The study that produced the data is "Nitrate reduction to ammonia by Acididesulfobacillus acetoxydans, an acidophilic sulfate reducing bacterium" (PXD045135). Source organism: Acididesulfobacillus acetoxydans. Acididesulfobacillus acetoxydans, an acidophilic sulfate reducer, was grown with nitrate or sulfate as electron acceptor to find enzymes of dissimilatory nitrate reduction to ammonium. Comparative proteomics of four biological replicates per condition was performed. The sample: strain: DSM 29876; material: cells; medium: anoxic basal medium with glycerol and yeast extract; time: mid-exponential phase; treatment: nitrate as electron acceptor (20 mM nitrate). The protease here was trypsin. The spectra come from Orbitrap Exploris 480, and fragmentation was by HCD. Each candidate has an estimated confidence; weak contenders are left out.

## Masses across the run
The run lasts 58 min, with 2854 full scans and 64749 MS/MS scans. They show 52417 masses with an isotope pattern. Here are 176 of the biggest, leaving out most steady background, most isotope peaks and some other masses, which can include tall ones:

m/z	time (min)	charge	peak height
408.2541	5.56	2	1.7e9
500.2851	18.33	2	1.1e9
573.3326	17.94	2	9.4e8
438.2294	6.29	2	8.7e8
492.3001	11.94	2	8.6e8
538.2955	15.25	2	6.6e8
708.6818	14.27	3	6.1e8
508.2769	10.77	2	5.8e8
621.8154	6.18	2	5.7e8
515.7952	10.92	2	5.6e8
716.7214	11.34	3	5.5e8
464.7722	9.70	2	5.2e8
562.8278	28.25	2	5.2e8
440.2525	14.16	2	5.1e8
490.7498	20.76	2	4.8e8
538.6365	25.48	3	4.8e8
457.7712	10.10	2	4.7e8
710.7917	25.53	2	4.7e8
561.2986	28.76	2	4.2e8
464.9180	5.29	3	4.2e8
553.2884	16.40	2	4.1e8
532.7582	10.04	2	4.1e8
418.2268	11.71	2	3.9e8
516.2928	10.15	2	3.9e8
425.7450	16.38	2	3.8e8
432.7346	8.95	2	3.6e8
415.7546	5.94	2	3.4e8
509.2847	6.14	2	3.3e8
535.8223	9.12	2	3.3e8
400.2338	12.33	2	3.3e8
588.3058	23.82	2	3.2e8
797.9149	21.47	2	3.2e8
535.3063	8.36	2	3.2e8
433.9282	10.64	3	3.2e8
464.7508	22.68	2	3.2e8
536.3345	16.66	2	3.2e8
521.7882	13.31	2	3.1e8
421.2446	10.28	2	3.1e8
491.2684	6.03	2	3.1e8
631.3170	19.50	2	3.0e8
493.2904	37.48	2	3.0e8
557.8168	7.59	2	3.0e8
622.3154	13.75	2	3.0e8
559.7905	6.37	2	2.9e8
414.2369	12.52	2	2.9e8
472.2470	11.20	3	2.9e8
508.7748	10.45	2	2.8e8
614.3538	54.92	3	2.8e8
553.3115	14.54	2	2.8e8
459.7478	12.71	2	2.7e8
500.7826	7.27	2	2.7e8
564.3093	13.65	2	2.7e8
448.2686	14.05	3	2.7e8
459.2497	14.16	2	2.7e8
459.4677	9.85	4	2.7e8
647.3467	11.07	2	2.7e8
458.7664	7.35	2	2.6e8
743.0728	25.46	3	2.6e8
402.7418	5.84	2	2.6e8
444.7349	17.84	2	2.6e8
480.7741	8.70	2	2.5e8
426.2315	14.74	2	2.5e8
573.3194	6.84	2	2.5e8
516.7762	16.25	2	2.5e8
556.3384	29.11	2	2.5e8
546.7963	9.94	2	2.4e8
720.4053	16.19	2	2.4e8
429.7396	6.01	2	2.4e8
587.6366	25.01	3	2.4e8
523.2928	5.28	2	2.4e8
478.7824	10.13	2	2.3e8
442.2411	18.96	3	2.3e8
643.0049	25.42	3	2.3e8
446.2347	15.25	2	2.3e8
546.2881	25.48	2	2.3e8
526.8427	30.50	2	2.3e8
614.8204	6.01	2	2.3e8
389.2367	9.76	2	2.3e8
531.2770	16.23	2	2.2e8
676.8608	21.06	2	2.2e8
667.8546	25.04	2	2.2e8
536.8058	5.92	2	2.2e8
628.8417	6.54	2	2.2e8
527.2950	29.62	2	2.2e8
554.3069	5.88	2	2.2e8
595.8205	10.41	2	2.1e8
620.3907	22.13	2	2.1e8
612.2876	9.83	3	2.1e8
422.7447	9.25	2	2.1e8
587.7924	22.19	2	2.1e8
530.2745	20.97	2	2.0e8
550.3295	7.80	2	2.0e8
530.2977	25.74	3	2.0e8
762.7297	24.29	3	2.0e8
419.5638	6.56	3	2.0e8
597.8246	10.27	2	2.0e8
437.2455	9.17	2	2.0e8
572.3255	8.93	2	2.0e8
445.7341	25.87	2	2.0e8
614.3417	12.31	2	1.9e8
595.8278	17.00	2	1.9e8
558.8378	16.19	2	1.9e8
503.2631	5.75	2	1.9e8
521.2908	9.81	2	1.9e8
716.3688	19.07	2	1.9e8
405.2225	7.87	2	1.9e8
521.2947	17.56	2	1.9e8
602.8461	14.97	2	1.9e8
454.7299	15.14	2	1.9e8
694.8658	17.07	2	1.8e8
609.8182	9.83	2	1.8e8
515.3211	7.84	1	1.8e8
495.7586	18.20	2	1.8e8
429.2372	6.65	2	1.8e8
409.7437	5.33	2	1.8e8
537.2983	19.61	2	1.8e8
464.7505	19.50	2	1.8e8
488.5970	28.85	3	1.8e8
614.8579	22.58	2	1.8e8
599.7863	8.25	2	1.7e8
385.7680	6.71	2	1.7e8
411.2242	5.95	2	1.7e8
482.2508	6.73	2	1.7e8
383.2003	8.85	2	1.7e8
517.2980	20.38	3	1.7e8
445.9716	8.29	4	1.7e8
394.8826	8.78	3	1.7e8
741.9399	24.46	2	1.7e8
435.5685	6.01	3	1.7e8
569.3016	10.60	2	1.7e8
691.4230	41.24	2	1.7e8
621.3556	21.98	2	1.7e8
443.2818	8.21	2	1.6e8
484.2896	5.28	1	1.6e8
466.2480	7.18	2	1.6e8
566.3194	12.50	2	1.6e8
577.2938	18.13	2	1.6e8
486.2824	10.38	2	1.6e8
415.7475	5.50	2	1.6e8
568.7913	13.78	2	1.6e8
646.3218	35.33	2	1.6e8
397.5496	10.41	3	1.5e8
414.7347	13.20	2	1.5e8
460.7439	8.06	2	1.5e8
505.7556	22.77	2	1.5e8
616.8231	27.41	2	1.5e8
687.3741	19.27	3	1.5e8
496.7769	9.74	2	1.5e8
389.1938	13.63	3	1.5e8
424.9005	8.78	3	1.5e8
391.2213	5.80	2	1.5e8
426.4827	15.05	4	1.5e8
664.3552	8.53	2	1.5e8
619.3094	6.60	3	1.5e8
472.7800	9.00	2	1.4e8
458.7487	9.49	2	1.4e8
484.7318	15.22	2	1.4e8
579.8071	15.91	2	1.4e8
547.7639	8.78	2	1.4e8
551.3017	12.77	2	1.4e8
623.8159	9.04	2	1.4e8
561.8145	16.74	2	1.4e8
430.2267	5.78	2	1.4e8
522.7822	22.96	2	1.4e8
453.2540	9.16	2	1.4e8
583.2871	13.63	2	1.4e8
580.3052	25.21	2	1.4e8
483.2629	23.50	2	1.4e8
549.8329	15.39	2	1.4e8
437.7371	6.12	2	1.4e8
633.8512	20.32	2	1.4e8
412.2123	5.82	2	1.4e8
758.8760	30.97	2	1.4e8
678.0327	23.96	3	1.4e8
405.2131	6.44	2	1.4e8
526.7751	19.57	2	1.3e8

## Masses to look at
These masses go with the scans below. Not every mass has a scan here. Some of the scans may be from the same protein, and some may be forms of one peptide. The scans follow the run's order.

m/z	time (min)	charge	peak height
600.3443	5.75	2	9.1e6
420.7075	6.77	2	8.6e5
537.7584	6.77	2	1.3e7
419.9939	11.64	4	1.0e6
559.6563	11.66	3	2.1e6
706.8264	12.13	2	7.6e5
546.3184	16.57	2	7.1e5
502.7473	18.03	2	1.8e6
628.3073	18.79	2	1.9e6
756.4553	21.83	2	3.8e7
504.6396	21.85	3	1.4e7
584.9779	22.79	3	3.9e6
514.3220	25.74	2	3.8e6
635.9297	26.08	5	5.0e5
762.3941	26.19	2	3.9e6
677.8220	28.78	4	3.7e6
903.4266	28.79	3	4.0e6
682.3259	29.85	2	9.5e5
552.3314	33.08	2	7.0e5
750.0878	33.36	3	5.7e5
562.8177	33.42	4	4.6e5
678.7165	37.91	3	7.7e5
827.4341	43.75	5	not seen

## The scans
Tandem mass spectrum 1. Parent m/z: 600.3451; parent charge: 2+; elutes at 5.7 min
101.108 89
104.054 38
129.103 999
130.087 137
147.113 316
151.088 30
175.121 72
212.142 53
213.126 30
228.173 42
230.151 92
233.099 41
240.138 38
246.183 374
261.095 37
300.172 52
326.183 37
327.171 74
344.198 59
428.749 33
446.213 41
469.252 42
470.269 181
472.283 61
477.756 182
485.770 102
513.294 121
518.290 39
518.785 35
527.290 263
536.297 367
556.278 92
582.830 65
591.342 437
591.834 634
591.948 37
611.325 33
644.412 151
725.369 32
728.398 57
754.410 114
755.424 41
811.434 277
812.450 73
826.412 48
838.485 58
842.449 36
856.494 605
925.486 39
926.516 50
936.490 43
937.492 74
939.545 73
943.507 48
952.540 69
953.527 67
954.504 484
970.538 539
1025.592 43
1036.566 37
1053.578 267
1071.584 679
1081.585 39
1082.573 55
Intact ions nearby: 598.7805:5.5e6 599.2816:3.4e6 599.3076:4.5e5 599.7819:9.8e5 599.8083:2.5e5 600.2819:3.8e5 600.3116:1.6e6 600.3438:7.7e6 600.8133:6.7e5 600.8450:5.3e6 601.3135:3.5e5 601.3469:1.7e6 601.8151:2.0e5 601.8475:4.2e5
Putative peptide: KTNPDRLEVK (0.99)
Protein: Large ribosomal subunit protein bL33 (rpmG, A0A8S0XAM7)
Fragment ions:
ion	m/z
y1-H2O	129.10
y9	1071.58
prec-NH3 2+	591.83
y7	856.49
y8	970.54
b8	954.50
prec-H2O 2+	591.34
y2	246.18
y9 2+	536.30
y1	147.11
b9	1053.58
b9 2+	527.29
b8 2+	477.76
y5	644.41
y1-NH3	130.09
y8 2+	485.77
b5	556.28
b2	230.15
a1	101.11
b3-NH3	327.17
b3	344.20
y7-H2O	838.49
b2-H2O	212.14
a8	926.52
b8-H2O	936.49
y2-H2O	228.17
b9-H2O 2+	518.29
b3-H2O	326.18
y7 2+	428.75
b2-NH3	213.13

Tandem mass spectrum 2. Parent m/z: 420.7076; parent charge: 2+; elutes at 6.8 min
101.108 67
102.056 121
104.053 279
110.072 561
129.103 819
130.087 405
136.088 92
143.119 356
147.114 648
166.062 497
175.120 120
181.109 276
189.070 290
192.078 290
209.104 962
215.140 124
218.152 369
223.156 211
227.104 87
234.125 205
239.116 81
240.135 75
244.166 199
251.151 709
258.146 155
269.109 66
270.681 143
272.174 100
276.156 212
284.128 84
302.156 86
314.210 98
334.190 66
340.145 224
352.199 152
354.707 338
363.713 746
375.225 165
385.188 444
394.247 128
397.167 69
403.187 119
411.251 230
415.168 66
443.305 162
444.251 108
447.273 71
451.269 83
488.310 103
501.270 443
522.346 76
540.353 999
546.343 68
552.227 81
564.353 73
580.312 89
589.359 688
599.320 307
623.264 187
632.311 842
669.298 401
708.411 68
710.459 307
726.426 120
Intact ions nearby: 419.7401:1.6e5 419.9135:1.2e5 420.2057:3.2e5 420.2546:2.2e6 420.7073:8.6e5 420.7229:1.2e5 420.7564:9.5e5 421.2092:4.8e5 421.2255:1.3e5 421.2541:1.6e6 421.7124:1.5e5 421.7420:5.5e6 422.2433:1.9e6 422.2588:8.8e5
Putative peptide: AHMGPEAK (0.99)
Protein: Transcriptional regulator (DEACI_1937, A0A8S0WNG9)
Fragment ions:
ion	m/z
b2	209.10
y6	632.31
y1-H2O	129.10
y1	147.11
imm H	110.07
y7 2+	385.19
y5	501.27
y1-NH3	130.09
y2	218.15
imm M	104.05
a2	181.11
b3	340.15
b6	623.26
imm E	102.06
y4	444.25
internal GPE	284.13
b4	397.17
imm K	101.11
internal MGPE	415.17

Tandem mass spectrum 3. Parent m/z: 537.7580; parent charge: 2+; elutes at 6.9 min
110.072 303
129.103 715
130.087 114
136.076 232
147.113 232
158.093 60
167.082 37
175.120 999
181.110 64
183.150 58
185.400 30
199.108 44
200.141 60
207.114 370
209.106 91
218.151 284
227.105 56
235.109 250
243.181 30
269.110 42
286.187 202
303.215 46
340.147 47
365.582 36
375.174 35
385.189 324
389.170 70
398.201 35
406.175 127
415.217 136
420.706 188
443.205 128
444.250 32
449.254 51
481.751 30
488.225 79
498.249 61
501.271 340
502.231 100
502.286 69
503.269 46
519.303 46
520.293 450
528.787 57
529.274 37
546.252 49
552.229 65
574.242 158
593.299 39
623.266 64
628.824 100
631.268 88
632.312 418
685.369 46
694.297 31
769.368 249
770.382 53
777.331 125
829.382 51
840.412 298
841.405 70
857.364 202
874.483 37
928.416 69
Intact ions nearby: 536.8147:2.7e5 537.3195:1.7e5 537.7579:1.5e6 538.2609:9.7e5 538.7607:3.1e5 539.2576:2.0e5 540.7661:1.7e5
Compared with scan 2, this peptide measures about 234.10 Da heavier. The two peak together, so the shorter may have broken off the longer in the ion source. The peaks in common include scan 2's y1, y2, y4, y5, y6 and y7 2+. Shifted by that mass: scan 2's b2 to 443.21 (b4 here), b3 to 574.24 (b5 here), b4 to 631.27 (b6 here), b6 to 857.36 (b8 here).
Putative peptide: AYAHMGPEAK (0.99)
Protein: Transcriptional regulator (DEACI_1937, A0A8S0WNG9)
Fragment ions:
ion	m/z
y1-H2O	129.10
y6	632.31
a2	207.11
y5	501.27
y7 2+	385.19
imm H	110.07
y8	840.41
y2	218.15
b2	235.11
y7	769.37
y1	147.11
imm Y	136.08
b8	857.36
y8 2+	420.71
b5	574.24
b4	443.21
y1-NH3	130.09
y9 2+	502.23
internal AH	209.11
b6	631.27
b9	928.42
internal AH-CO	181.11
y2-H2O	200.14
internal PE	227.11
a5	546.25
internal AHM	340.15
internal PE-CO	199.11
internal HM	269.11
y4	444.25

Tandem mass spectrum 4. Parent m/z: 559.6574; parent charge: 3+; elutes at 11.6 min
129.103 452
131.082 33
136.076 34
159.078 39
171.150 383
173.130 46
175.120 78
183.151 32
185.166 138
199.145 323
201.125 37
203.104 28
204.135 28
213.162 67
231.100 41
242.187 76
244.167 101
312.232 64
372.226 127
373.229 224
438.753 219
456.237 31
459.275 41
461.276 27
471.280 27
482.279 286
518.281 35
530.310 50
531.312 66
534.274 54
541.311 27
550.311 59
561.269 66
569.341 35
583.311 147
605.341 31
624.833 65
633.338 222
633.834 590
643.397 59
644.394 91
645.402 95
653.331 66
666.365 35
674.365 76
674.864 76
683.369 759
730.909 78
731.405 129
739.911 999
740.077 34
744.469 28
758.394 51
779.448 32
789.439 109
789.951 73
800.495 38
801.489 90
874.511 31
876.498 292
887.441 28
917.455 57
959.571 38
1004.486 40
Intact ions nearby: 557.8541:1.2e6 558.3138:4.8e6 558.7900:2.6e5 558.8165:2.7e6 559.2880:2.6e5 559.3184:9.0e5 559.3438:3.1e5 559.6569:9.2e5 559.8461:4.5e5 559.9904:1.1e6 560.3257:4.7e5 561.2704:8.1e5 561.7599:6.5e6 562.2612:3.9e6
Putative peptide: VVIVTSDHTRPLPSR (0.99)
Protein: Transcriptional regulator (DEACI_1937, A0A8S0WNG9)
Fragment ions:
ion	m/z
y13 2+	739.91
y12 2+	683.37
y11 2+	633.83
a2	171.15
b2	199.15
y8 2+	482.28
y10 2+	583.31
internal VI-CO	185.17
y13-NH3 2+	731.41
y14 2+	789.44
y1	175.12
y13-H2O 2+	730.91
y12-NH3 2+	674.86
y12-H2O 2+	674.37
internal VI	213.16
y11-H2O 2+	624.83
b3	312.23
internal VT-CO	173.13
internal VT	201.13
y5	569.34

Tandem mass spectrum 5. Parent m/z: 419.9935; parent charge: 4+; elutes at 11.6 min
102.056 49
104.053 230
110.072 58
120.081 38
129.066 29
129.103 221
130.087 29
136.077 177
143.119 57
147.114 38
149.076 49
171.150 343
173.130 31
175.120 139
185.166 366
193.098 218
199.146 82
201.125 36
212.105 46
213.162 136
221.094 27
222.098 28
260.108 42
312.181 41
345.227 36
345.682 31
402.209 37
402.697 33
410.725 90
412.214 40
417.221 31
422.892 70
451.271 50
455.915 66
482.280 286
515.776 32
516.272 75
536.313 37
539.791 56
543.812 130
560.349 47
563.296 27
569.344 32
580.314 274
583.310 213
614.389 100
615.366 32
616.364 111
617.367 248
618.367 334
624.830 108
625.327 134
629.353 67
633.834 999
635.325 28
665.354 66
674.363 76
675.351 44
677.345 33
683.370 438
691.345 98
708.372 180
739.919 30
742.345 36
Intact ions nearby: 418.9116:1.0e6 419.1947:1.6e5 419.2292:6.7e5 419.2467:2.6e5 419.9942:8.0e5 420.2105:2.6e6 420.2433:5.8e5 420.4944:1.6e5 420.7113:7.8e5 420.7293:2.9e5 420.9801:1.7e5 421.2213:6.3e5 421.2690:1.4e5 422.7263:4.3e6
Same neutral mass as scan 4, in a different charge state and at about the same time. Shared peaks include that scan's b2, y1, y5, y8 2+, y10 2+, y11 2+ and y12 2+.
Putative peptide: VVIVTSDHTRPLPSR (0.99)
Protein: Transcriptional regulator (DEACI_1937, A0A8S0WNG9)
Fragment ions:
ion	m/z
y11 2+	633.83
y12 2+	683.37
internal VI-CO	185.17
a2	171.15
y8 2+	482.28
y10 2+	583.31
y1	175.12
internal VI	213.16
y11-NH3 2+	625.33
y11-H2O 2+	624.83
b2	199.15
y12-H2O 2+	674.36
y11 3+	422.89
y12 3+	455.92
imm H	110.07
y9 2+	539.79
internal VT	201.13
y5	569.34
internal VT-CO	173.13

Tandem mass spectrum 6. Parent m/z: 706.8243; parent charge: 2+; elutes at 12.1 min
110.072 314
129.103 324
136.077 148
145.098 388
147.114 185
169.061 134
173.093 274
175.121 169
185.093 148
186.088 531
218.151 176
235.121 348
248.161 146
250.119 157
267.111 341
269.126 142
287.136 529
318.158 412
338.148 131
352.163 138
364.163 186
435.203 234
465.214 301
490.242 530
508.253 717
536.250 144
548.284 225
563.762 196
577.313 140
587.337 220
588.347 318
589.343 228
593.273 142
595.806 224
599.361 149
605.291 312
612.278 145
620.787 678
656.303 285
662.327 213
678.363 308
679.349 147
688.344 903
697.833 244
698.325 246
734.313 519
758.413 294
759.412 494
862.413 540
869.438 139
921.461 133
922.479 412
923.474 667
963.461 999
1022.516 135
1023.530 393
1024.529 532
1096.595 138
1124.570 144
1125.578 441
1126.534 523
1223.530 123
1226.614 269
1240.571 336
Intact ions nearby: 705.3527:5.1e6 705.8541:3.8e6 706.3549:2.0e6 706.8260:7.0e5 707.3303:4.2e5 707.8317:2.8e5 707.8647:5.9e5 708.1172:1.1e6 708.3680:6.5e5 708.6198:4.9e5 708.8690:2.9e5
Putative peptide: TANYTKEDWER (0.90)
Protein: DNA-binding domain protein (DEACI_0464, A0A8S0VWX9)
Fragment ions:
ion	m/z
y7	963.46
y9 2+	620.79
y6	862.41
y3	490.24
b3	287.14
y8	1126.53
y5	734.31
a2	145.10
y9	1240.57
y10 2+	656.30
b2	173.09
prec-NH3 2+	698.33
prec-H2O 2+	697.83
b6-NH3	662.33
y8 2+	563.76
y1	175.12
imm Y	136.08
b6	679.35
y9-NH3 2+	612.28
b3-H2O	269.13
y9-NH3	1223.53

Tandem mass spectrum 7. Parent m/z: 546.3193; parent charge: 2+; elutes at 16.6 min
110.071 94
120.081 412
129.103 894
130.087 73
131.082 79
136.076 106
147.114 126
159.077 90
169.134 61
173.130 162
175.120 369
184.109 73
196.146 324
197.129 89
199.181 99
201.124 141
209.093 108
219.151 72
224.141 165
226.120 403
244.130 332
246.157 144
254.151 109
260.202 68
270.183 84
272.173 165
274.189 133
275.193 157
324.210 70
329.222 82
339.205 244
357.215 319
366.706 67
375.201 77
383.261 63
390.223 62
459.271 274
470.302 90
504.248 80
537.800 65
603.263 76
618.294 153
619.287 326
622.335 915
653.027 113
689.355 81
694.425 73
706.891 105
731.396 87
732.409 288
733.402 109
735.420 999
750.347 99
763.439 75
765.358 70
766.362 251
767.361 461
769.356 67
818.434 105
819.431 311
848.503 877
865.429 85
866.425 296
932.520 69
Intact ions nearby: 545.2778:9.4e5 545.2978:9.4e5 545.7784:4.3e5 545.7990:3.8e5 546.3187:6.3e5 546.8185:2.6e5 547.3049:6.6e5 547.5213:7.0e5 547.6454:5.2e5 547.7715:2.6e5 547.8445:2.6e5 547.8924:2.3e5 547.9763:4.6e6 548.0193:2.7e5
Putative peptide: DKLIYGNLR (0.99)
Protein: RNA polymerase sigma factor (DEACI_0180, A0A8S0W9U0)
Fragment ions:
ion	m/z
y6	735.42
y5	622.34
y7	848.50
b2-H2O	226.12
y1	175.12
b2	244.13
b3	357.22
y4	459.27
b3-H2O	339.21
imm Y	136.08
b4	470.30
a3	329.22
prec-NH3 2+	537.80

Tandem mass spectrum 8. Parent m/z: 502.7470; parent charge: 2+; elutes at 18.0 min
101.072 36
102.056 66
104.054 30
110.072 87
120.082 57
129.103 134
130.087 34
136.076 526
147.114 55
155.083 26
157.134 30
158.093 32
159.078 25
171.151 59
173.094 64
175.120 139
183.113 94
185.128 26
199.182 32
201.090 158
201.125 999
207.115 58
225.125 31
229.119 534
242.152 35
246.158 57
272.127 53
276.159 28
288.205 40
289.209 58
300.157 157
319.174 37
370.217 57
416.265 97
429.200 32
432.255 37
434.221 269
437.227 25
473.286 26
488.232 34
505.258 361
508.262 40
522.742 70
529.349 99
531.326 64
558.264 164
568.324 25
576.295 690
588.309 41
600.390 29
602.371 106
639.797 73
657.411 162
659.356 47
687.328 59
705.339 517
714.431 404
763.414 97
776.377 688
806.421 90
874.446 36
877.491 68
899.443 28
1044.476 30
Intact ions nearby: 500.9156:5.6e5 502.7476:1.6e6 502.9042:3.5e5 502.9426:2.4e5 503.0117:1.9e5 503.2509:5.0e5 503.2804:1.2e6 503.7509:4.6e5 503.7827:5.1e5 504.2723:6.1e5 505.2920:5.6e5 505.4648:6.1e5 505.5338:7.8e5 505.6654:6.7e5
Putative peptide: DLAEAAGMAR (0.99)
Protein: Histidinol-phosphatase (DEACI_0229, A0A8S0Y090)
Fragment ions:
ion	m/z
a2	201.13
y6	576.30
y8	776.38
b2	229.12
y7	705.34
y5	505.26
y4	434.22
internal AE	201.09
b3	300.16
y1	175.12
imm E	102.06
internal AE-CO	173.09
y7-H2O	687.33
y2	246.16
internal AEA	272.13
y5-NH3	488.23
y1-NH3	158.09
b4	429.20
imm M	104.05
internal LA-CO	157.13
internal LA	185.13

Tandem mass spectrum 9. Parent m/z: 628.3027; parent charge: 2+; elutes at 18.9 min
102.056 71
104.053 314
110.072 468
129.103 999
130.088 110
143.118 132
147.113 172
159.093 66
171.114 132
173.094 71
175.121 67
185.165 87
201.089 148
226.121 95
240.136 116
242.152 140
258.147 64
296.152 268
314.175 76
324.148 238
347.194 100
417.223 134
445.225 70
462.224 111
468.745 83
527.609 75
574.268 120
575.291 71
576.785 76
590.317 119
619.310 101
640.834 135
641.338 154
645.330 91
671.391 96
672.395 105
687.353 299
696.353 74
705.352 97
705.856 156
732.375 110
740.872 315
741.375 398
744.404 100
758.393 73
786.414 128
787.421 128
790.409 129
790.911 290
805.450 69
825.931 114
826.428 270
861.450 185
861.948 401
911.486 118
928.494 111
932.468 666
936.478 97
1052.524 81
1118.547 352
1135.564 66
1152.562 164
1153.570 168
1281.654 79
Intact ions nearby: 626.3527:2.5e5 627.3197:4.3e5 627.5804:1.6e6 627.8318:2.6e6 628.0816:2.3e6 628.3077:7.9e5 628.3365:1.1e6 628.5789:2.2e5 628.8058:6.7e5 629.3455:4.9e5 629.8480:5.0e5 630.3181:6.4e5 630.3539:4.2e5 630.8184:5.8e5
Putative peptide: HWGMVIDQNR (0.90)
Protein: 4Fe-4S ferredoxin-type, iron-sulphur binding domain protein (DEACI_1723, A0A8S0X0I1)
Fragment ions:
ion	m/z
y8	932.47
imm H	110.07
y9	1118.55
imm M	104.05
a2	296.15
b2	324.15
y3	417.22
y6	744.40
y5	645.33
y1	175.12
imm W	159.09

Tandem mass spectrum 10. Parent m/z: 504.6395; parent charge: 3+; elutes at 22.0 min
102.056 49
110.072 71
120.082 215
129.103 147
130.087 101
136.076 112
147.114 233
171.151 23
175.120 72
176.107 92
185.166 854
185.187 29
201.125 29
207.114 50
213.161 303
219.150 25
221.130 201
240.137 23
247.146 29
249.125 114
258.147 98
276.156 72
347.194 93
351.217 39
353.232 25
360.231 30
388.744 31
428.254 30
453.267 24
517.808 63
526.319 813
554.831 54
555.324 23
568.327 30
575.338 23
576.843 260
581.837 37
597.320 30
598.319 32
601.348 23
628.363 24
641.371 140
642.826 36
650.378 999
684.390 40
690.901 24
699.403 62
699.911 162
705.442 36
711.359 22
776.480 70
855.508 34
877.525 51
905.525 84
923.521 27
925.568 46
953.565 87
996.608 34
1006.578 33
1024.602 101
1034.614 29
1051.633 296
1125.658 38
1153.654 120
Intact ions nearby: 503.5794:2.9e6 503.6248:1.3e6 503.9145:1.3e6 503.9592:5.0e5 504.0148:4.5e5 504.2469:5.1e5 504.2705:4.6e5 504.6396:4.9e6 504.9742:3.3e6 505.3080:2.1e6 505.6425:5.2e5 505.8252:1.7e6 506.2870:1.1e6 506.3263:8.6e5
Putative peptide: LVFTPVRPVGVAEK (0.99)
Protein: 4Fe-4S ferredoxin-type, iron-sulphur binding domain protein (DEACI_1723, A0A8S0X0I1)
Fragment ions:
ion	m/z
y12 2+	650.38
a2	185.17
y10 2+	526.32
b2	213.16
y10	1051.63
y11 2+	576.84
y1	147.11
imm F	120.08
internal FT-CO	221.13
y13 2+	699.91
y1-H2O	129.10
y12-H2O 2+	641.37
internal FT	249.13
y1-NH3	130.09
y2-H2O	258.15
y3	347.19
y2	276.16
y10-NH3 2+	517.81
y7	699.40
imm E	102.06
y8	855.51
y8 2+	428.25
b3	360.23
y11-NH3 2+	568.33
y10-NH3	1034.61
internal VF	247.15
internal PVR	353.23
internal VF-CO	219.15
y13-H2O 2+	690.90

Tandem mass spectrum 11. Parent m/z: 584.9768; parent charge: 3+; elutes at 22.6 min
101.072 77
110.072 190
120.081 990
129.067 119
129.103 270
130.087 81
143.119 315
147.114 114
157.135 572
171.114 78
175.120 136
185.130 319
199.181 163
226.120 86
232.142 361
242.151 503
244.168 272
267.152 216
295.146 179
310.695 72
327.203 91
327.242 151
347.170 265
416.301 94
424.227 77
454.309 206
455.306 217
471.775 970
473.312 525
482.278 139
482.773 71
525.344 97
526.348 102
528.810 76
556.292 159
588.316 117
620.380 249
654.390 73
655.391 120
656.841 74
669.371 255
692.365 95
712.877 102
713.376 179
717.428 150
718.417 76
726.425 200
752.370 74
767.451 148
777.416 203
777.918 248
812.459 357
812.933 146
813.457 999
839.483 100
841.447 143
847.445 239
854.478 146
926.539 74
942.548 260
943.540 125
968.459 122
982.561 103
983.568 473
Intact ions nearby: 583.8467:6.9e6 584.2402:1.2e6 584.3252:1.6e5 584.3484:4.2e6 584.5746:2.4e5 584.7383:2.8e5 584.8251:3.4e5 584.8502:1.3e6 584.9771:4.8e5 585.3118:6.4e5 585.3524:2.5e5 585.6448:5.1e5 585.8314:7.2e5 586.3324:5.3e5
Putative peptide: unassigned

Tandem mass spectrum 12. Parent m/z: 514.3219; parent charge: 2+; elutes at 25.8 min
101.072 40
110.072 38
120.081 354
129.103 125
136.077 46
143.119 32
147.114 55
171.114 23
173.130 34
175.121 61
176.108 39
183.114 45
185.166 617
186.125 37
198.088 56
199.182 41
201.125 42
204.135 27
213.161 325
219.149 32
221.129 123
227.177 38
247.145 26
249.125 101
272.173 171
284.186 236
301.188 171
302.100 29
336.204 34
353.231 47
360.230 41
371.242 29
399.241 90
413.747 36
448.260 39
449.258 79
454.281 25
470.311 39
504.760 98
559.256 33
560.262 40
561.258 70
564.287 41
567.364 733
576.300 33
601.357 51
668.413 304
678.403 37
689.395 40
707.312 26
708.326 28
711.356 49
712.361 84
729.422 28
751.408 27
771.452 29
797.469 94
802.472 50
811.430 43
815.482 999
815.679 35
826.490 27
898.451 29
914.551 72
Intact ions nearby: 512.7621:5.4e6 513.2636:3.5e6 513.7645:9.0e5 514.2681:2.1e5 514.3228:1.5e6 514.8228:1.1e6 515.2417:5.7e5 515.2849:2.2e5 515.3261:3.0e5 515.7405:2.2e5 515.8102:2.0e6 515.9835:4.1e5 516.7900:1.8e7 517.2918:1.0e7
Compared with scan 10, this peptide measures about 484.27 Da lighter. Shared peaks include scan 10's b2 and b3. Moved by the same mass, divided by the ion's charge: scan 10's y8 to 371.24 (y3 here), y10 to 567.36 (y5 here), y10 2+ to 284.19 (y5 2+ here).
Putative peptide: LVFTPVRPV (0.99)
Protein: 4Fe-4S ferredoxin-type, iron-sulphur binding domain protein (DEACI_1723, A0A8S0X0I1)
Fragment ions:
ion	m/z
y7	815.48
y5	567.36
a2	185.17
imm F	120.08
b2	213.16
y6	668.41
y5 2+	284.19
internal FT-CO	221.13
internal FT	249.13
y7-H2O	797.47
y7-H2O 2+	399.24
y8	914.55
y3-H2O	353.23
b3	360.23
y4	470.31
internal VF-CO	219.15
y3	371.24
internal VF	247.15
internal TPVR	454.28

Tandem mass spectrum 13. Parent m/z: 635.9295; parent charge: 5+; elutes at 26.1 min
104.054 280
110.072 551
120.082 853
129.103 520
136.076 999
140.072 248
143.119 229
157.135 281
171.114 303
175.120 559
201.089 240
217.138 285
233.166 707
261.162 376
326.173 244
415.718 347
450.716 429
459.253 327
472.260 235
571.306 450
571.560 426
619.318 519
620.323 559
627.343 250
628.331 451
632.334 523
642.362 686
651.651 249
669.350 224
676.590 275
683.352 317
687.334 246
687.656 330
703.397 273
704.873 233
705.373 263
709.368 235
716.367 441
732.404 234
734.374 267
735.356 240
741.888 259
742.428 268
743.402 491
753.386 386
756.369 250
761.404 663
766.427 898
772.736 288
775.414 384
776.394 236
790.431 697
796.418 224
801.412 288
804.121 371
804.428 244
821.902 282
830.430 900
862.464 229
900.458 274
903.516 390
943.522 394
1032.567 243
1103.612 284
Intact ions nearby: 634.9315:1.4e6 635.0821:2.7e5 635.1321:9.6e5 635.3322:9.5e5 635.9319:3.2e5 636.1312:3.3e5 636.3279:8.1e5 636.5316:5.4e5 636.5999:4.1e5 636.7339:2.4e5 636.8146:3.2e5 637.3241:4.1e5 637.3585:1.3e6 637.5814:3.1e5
Putative peptide: ETILVNHSAPFIDHPSTQSGTLSGNIFHR (0.90)
Protein: Transcriptional regulator (DEACI_1937, A0A8S0WNG9)
Fragment ions:
ion	m/z
y7	830.43
imm F	120.08
y1	175.12
imm H	110.07
prec-H2O 5+	632.33
y6	743.40
y8	943.52
y7 2+	415.72
y3	459.25
y15 2+	801.41
b3-H2O	326.17
y13 2+	709.37
y8 2+	472.26
y5-NH3	669.35

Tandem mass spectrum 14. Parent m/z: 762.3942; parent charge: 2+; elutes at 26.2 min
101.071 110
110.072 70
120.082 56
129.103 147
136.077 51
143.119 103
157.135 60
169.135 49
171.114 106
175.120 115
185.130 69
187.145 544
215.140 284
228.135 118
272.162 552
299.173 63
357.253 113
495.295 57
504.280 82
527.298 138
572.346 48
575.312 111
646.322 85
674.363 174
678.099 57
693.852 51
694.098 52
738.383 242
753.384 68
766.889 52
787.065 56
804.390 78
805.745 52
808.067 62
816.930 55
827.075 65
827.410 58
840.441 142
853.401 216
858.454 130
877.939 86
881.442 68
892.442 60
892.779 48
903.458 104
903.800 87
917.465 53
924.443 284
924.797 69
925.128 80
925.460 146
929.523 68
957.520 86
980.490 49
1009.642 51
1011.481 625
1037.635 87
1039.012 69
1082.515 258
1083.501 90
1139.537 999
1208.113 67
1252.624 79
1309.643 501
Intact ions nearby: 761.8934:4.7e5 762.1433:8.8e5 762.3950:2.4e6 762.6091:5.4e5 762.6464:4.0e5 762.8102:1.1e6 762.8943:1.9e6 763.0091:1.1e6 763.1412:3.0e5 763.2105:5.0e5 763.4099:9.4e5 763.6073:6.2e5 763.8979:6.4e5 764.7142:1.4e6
Putative peptide: TLGLGASADYASLER (0.99)
Protein: Putative pyruvate, phosphate dikinase regulatory protein (DEACI_1287, A0A8S0X271)
Fragment ions:
ion	m/z
y11	1139.54
y9	1011.48
b3	272.16
a2	187.15
y13	1309.64
y8	924.44
b2	215.14
y10	1082.52
y6	738.38
y7	853.40
internal GLG	228.14
y1	175.12
y5	575.31
internal LG	171.11
internal LG-CO	143.12
y13-H2O 2+	646.32
y4	504.28
y12	1252.62
prec-H2O 2+	753.38
internal GLGA	299.17
b6-H2O	495.30
imm Y	136.08

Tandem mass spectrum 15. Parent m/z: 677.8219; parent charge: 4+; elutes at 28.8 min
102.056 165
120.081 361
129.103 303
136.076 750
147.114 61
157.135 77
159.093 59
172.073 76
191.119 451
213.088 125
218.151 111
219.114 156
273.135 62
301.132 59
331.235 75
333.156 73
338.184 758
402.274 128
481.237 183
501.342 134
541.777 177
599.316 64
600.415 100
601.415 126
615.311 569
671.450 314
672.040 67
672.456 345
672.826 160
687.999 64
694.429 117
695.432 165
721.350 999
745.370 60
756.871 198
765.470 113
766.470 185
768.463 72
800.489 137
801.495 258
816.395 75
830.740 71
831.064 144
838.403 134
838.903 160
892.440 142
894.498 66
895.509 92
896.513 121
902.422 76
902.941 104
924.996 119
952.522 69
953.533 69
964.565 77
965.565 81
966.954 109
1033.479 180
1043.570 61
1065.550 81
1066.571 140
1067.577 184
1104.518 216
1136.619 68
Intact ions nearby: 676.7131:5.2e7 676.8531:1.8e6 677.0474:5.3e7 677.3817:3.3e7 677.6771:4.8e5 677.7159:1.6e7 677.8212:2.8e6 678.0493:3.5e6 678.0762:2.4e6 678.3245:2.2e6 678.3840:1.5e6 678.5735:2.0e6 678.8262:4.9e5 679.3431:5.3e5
Putative peptide: AFNWEKEQYAPDFPVGYGRDYR (0.99)
Protein: 4Fe-4S ferredoxin-type, iron-sulphur binding domain protein (DEACI_1723, A0A8S0X0I1)
Fragment ions:
ion	m/z
y12 2+	721.35
y2	338.18
imm Y	136.08
y10 2+	615.31
a2	191.12
imm F	120.08
y13 2+	756.87
y12 3+	481.24
b8	1033.48
y9 2+	541.78
imm E	102.06
y11 2+	672.83
y14 2+ 13C	838.90
b2	219.11
y14 2+	838.40
internal PD	213.09
y16 2+	966.95
b3	333.16
internal NW-CO	273.14
internal NW	301.13
imm W	159.09
Probable second peptide in the scan: KPLLGNAAEGNYEAVVALAK (3+), giving y1 147.11, y2 218.15, y3 331.24, y4 402.27, y5 501.34, y6 600.42, y7 671.45, b7 694.43, b8 765.47, y8 800.49

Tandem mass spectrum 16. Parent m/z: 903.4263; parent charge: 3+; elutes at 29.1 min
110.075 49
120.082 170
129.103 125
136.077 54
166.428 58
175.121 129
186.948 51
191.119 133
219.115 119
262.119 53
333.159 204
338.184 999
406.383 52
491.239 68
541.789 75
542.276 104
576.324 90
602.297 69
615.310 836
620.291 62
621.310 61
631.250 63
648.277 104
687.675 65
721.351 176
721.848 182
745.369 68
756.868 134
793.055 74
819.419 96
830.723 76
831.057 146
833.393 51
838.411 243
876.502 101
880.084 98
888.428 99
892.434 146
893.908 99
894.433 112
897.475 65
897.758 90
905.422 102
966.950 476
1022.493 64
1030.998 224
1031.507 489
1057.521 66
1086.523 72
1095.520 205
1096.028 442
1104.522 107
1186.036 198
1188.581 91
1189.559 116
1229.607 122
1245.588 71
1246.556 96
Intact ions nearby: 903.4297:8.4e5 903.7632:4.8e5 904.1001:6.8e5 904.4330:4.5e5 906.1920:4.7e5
Same neutral mass as scan 15, at another charge and at about the same time. Recurring here: scan 15's b2, b3, y2, y10 2+, y12 2+, y13 2+, y14 2+ and y16 2+.
Putative peptide: AFNWEKEQYAPDFPVGYGRDYR (0.99)
Protein: 4Fe-4S ferredoxin-type, iron-sulphur binding domain protein (DEACI_1723, A0A8S0X0I1)
Fragment ions:
ion	m/z
y2	338.18
y10 2+	615.31
y17 2+ 13C	1031.51
y16 2+	966.95
y18 2+ 13C	1096.03
y14 2+	838.41
y17 2+	1031.00
y18 2+	1095.52
b3	333.16
b20 2+	1186.04
y12 2+ 13C	721.85
y12 2+	721.35
imm F	120.08
y20 3+ 13C	831.06
y13 2+	756.87
a2	191.12
y1	175.12
y10	1229.61
b2	219.12
b5	648.28
b7	905.42
y15-NH3 2+	893.91
y19 2+	1188.58
prec-NH3 3+	897.76
y20 3+	830.72
y18-H2O 2+	1086.52
y20 2+	1245.59
y17-NH3 2+	1022.49
b5-NH3	631.25
a5	620.29
imm Y	136.08
internal FN	262.12

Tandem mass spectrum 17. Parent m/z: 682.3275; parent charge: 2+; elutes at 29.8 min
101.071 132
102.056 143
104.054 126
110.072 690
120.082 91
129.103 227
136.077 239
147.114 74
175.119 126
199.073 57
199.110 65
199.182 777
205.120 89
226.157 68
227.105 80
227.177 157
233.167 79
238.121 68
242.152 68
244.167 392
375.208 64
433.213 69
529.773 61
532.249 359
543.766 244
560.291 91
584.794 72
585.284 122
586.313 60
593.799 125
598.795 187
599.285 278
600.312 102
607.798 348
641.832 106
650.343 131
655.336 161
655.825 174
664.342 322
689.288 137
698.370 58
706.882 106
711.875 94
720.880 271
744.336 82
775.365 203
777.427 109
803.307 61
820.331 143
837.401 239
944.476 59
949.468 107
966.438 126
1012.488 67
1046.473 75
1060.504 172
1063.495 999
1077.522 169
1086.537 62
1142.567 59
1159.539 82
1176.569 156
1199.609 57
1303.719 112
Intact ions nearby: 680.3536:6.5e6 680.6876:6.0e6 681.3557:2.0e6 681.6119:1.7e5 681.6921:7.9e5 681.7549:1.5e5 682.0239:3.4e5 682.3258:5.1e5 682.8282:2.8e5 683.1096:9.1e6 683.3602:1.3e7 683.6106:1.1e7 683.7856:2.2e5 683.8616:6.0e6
Putative peptide: IFGDLNDPASEVS (0.70)
Protein: 4Fe-4S ferredoxin-type, iron-sulphur binding domain protein (DEACI_1723, A0A8S0X0I1), if the peptide is right
Fragment ions:
ion	m/z
b7	775.37
imm E	102.06
imm F	120.08
y2	205.12
b11	1159.54
a2	233.17
y10	1046.47
b4	433.21
b10-H2O	1012.49

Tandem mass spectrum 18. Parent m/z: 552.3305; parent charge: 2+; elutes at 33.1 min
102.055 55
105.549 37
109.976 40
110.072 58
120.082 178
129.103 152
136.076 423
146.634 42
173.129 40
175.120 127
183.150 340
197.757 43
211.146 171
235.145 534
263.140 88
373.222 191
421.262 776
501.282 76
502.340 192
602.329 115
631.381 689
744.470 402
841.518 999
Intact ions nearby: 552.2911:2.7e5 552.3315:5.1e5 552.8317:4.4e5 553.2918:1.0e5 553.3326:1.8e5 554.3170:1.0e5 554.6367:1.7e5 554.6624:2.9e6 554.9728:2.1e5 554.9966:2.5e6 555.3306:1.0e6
Putative peptide: YVPLETLLR (0.99)
Protein: Riboflavin biosynthesis protein RibD (DEACI_2503, A0A8S0WPC9)
Fragment ions:
ion	m/z
y7	841.52
y7 2+	421.26
y5	631.38
a2	235.15
imm Y	136.08
y6	744.47
internal PL-CO	183.15
y4	502.34
internal PL	211.15
y1	175.12
b5	602.33
b2	263.14
imm E	102.06

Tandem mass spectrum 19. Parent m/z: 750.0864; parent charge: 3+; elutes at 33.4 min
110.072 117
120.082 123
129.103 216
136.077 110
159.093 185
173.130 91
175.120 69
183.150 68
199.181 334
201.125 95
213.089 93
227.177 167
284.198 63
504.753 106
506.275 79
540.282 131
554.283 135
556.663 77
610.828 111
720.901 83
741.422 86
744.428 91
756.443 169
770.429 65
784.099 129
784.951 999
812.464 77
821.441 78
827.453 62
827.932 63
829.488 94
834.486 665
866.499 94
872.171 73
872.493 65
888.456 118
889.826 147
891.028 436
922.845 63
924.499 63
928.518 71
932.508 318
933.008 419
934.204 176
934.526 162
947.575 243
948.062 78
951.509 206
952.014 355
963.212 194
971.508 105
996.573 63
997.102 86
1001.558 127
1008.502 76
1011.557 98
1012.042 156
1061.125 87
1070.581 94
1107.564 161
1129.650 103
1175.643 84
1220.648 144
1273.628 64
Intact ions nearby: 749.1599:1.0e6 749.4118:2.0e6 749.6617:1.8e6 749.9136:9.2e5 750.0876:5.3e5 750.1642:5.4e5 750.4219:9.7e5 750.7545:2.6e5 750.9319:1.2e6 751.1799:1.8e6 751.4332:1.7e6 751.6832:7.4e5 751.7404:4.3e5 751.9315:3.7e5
Putative peptide: LLGTPLNLDEWALAHELKSK (0.90)
Protein: Bifunctional ligase/repressor BirA (birA, A0A8S0VVP7)
Fragment ions:
ion	m/z
y16 2+ 13C	933.01
a2	199.18
y16 2+	932.51
y1-H2O	129.10
imm W	159.09
b2	227.18
imm H	110.07
y6	741.42
y7	812.46
b3	284.20
y9	996.57

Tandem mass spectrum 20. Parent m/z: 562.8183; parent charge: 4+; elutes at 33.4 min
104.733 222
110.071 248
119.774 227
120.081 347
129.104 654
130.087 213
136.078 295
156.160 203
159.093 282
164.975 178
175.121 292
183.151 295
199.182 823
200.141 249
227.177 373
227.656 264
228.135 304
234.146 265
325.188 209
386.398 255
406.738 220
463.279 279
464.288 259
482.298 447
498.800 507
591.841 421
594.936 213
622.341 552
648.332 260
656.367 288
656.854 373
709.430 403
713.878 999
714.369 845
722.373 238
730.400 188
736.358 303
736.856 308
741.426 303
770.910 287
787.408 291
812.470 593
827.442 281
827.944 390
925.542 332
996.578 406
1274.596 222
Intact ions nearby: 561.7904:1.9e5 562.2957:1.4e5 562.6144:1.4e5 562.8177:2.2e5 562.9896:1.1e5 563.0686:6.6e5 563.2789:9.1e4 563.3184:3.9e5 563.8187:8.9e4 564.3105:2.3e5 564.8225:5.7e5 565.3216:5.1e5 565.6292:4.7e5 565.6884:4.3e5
The same neutral mass as scan 19, in a different charge state and at about the same time. Shared peaks include that scan's b2, y6, y7 and y9.
Putative peptide: LLGTPLNLDEWALAHELKSK (0.99)
Protein: Bifunctional ligase/repressor BirA (birA, A0A8S0VVP7)
Fragment ions:
ion	m/z
y12 2+	713.88
a2	199.18
y1-H2O	129.10
y7	812.47
y9 2+	498.80
b5	482.30
y10 2+	591.84
y9	996.58
b7	709.43
y14 2+ 13C	827.94
b2	227.18
y8	925.54
internal LN	228.14
y6	741.43
y11 2+	656.37
imm W	159.09
y14 2+	827.44
y8 2+	463.28
y2	234.15
b5-H2O	464.29
internal LN-CO	200.14
imm H	110.07
y7 2+	406.74
y1-NH3	130.09
internal PLN	325.19

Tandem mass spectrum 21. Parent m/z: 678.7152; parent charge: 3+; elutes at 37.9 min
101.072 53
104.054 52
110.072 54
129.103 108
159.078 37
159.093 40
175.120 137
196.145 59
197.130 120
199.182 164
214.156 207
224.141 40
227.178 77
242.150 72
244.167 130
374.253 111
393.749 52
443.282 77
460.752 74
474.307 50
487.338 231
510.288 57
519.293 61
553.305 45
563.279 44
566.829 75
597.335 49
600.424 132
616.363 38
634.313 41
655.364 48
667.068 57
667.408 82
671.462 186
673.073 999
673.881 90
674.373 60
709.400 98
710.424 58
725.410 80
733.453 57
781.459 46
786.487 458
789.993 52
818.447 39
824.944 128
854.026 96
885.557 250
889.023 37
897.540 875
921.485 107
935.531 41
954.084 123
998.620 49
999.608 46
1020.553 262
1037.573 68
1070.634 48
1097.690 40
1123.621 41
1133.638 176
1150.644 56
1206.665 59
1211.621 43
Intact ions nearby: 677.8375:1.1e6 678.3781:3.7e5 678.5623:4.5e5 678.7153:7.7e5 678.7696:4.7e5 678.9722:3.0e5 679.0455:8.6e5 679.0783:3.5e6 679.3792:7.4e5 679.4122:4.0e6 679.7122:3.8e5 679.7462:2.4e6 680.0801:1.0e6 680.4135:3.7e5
Putative peptide: LLGTPLNLDEWALAHELK at M+1 (0.85)
Protein: Bifunctional ligase/repressor BirA (birA, A0A8S0VVP7)
Fragment ions:
ion	m/z
a2	199.18
y14 2+	824.94
y1-H2O	129.10
b2	227.18
y6	710.42
imm H	110.07
y5	597.34
y7	781.46
y10	1211.62
imm W	159.09

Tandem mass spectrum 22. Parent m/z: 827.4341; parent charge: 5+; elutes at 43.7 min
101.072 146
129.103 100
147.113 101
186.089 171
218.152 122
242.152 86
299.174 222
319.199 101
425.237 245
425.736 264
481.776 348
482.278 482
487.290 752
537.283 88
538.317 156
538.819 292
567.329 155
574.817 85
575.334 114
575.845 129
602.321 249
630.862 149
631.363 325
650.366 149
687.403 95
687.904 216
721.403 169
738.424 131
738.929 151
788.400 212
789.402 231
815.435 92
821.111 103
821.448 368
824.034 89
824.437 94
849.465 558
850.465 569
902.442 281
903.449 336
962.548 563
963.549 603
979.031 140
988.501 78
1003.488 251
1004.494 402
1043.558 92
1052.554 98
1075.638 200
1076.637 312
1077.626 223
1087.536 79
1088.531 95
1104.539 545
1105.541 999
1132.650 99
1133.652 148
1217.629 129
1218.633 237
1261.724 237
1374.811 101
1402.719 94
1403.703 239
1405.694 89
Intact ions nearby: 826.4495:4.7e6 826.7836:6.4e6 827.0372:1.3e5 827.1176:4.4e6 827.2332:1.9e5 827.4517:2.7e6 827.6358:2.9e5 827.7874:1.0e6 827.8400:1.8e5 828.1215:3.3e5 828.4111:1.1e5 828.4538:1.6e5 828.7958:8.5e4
Putative peptide: none found
Seems to contain ions of: LSHAQLAQIIGQITTNWDPATAK (3+), giving y1 147.11, y2 218.15, y3 319.20, y5 487.29, b6 650.37, b7 721.40, y8 902.44, b9 962.55, y9 1003.49, y10 1104.54, b11 1132.65

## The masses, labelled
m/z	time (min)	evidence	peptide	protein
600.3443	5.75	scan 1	KTNPDRLEVK	rpmG
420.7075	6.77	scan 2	AHMGPEAK	Transcriptional regulator (A0A8S0WNG9)
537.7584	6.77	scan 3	AYAHMGPEAK	Transcriptional regulator (A0A8S0WNG9)
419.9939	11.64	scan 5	VVIVTSDHTRPLPSR	Transcriptional regulator (A0A8S0WNG9)
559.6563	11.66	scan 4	VVIVTSDHTRPLPSR	Transcriptional regulator (A0A8S0WNG9)
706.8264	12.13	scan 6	TANYTKEDWER	DNA-binding domain protein (A0A8S0VWX9)
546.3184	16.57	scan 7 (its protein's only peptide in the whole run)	DKLIYGNLR	RNA polymerase sigma factor (A0A8S0W9U0) (rests on one peptide)
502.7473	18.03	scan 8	DLAEAAGMAR	Histidinol-phosphatase (A0A8S0Y090)
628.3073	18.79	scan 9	HWGMVIDQNR	4Fe-4S ferredoxin-type, iron-sulphur binding domain protein (A0A8S0X0I1)
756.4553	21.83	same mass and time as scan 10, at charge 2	LVFTPVRPVGVAEK	4Fe-4S ferredoxin-type, iron-sulphur binding domain protein (A0A8S0X0I1)
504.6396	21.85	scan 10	LVFTPVRPVGVAEK	4Fe-4S ferredoxin-type, iron-sulphur binding domain protein (A0A8S0X0I1)
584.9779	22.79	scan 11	unknown	-
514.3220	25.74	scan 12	LVFTPVRPV	4Fe-4S ferredoxin-type, iron-sulphur binding domain protein (A0A8S0X0I1)
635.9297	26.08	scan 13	ETILVNHSAPFIDHPSTQSGTLSGNIFHR	Transcriptional regulator (A0A8S0WNG9)
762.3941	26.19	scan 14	TLGLGASADYASLER	Putative pyruvate, phosphate dikinase regulatory protein (A0A8S0X271)
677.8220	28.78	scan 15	AFNWEKEQYAPDFPVGYGRDYR	4Fe-4S ferredoxin-type, iron-sulphur binding domain protein (A0A8S0X0I1)
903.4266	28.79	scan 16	AFNWEKEQYAPDFPVGYGRDYR	4Fe-4S ferredoxin-type, iron-sulphur binding domain protein (A0A8S0X0I1)
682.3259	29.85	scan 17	IFGDLNDPASEVS (uncertain)	4Fe-4S ferredoxin-type, iron-sulphur binding domain protein (A0A8S0X0I1), if the peptide is right
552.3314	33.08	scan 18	YVPLETLLR	Riboflavin biosynthesis protein RibD (A0A8S0WPC9)
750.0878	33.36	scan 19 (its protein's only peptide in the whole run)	LLGTPLNLDEWALAHELKSK	birA (rests on one peptide)
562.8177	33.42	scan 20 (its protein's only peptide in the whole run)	LLGTPLNLDEWALAHELKSK	birA (rests on one peptide)
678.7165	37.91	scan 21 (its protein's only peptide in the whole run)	LLGTPLNLDEWALAHELK at M+1	birA (rests on one peptide)
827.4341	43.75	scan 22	unknown	-

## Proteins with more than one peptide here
- Scans 2, 3, 4, 5 and 13: 4 peptides of Transcriptional regulator (DEACI_1937, A0A8S0WNG9). These scans cover residues 63-77, 191-219 and 399-408 of its 424 residues.
- Scans 9, 10, 12, 15 and 16: 4 peptides of 4Fe-4S ferredoxin-type, iron-sulphur binding domain protein (DEACI_1723, A0A8S0X0I1). These scans cover residues 4-13, 127-148 and 153-166 of its 238 residues. Scan 17 may belong here too.
- Scans 19, 20 and 21: 2 peptides of Bifunctional ligase/repressor BirA (birA, A0A8S0VVP7). These scans cover residues 58-77 of its 329 residues.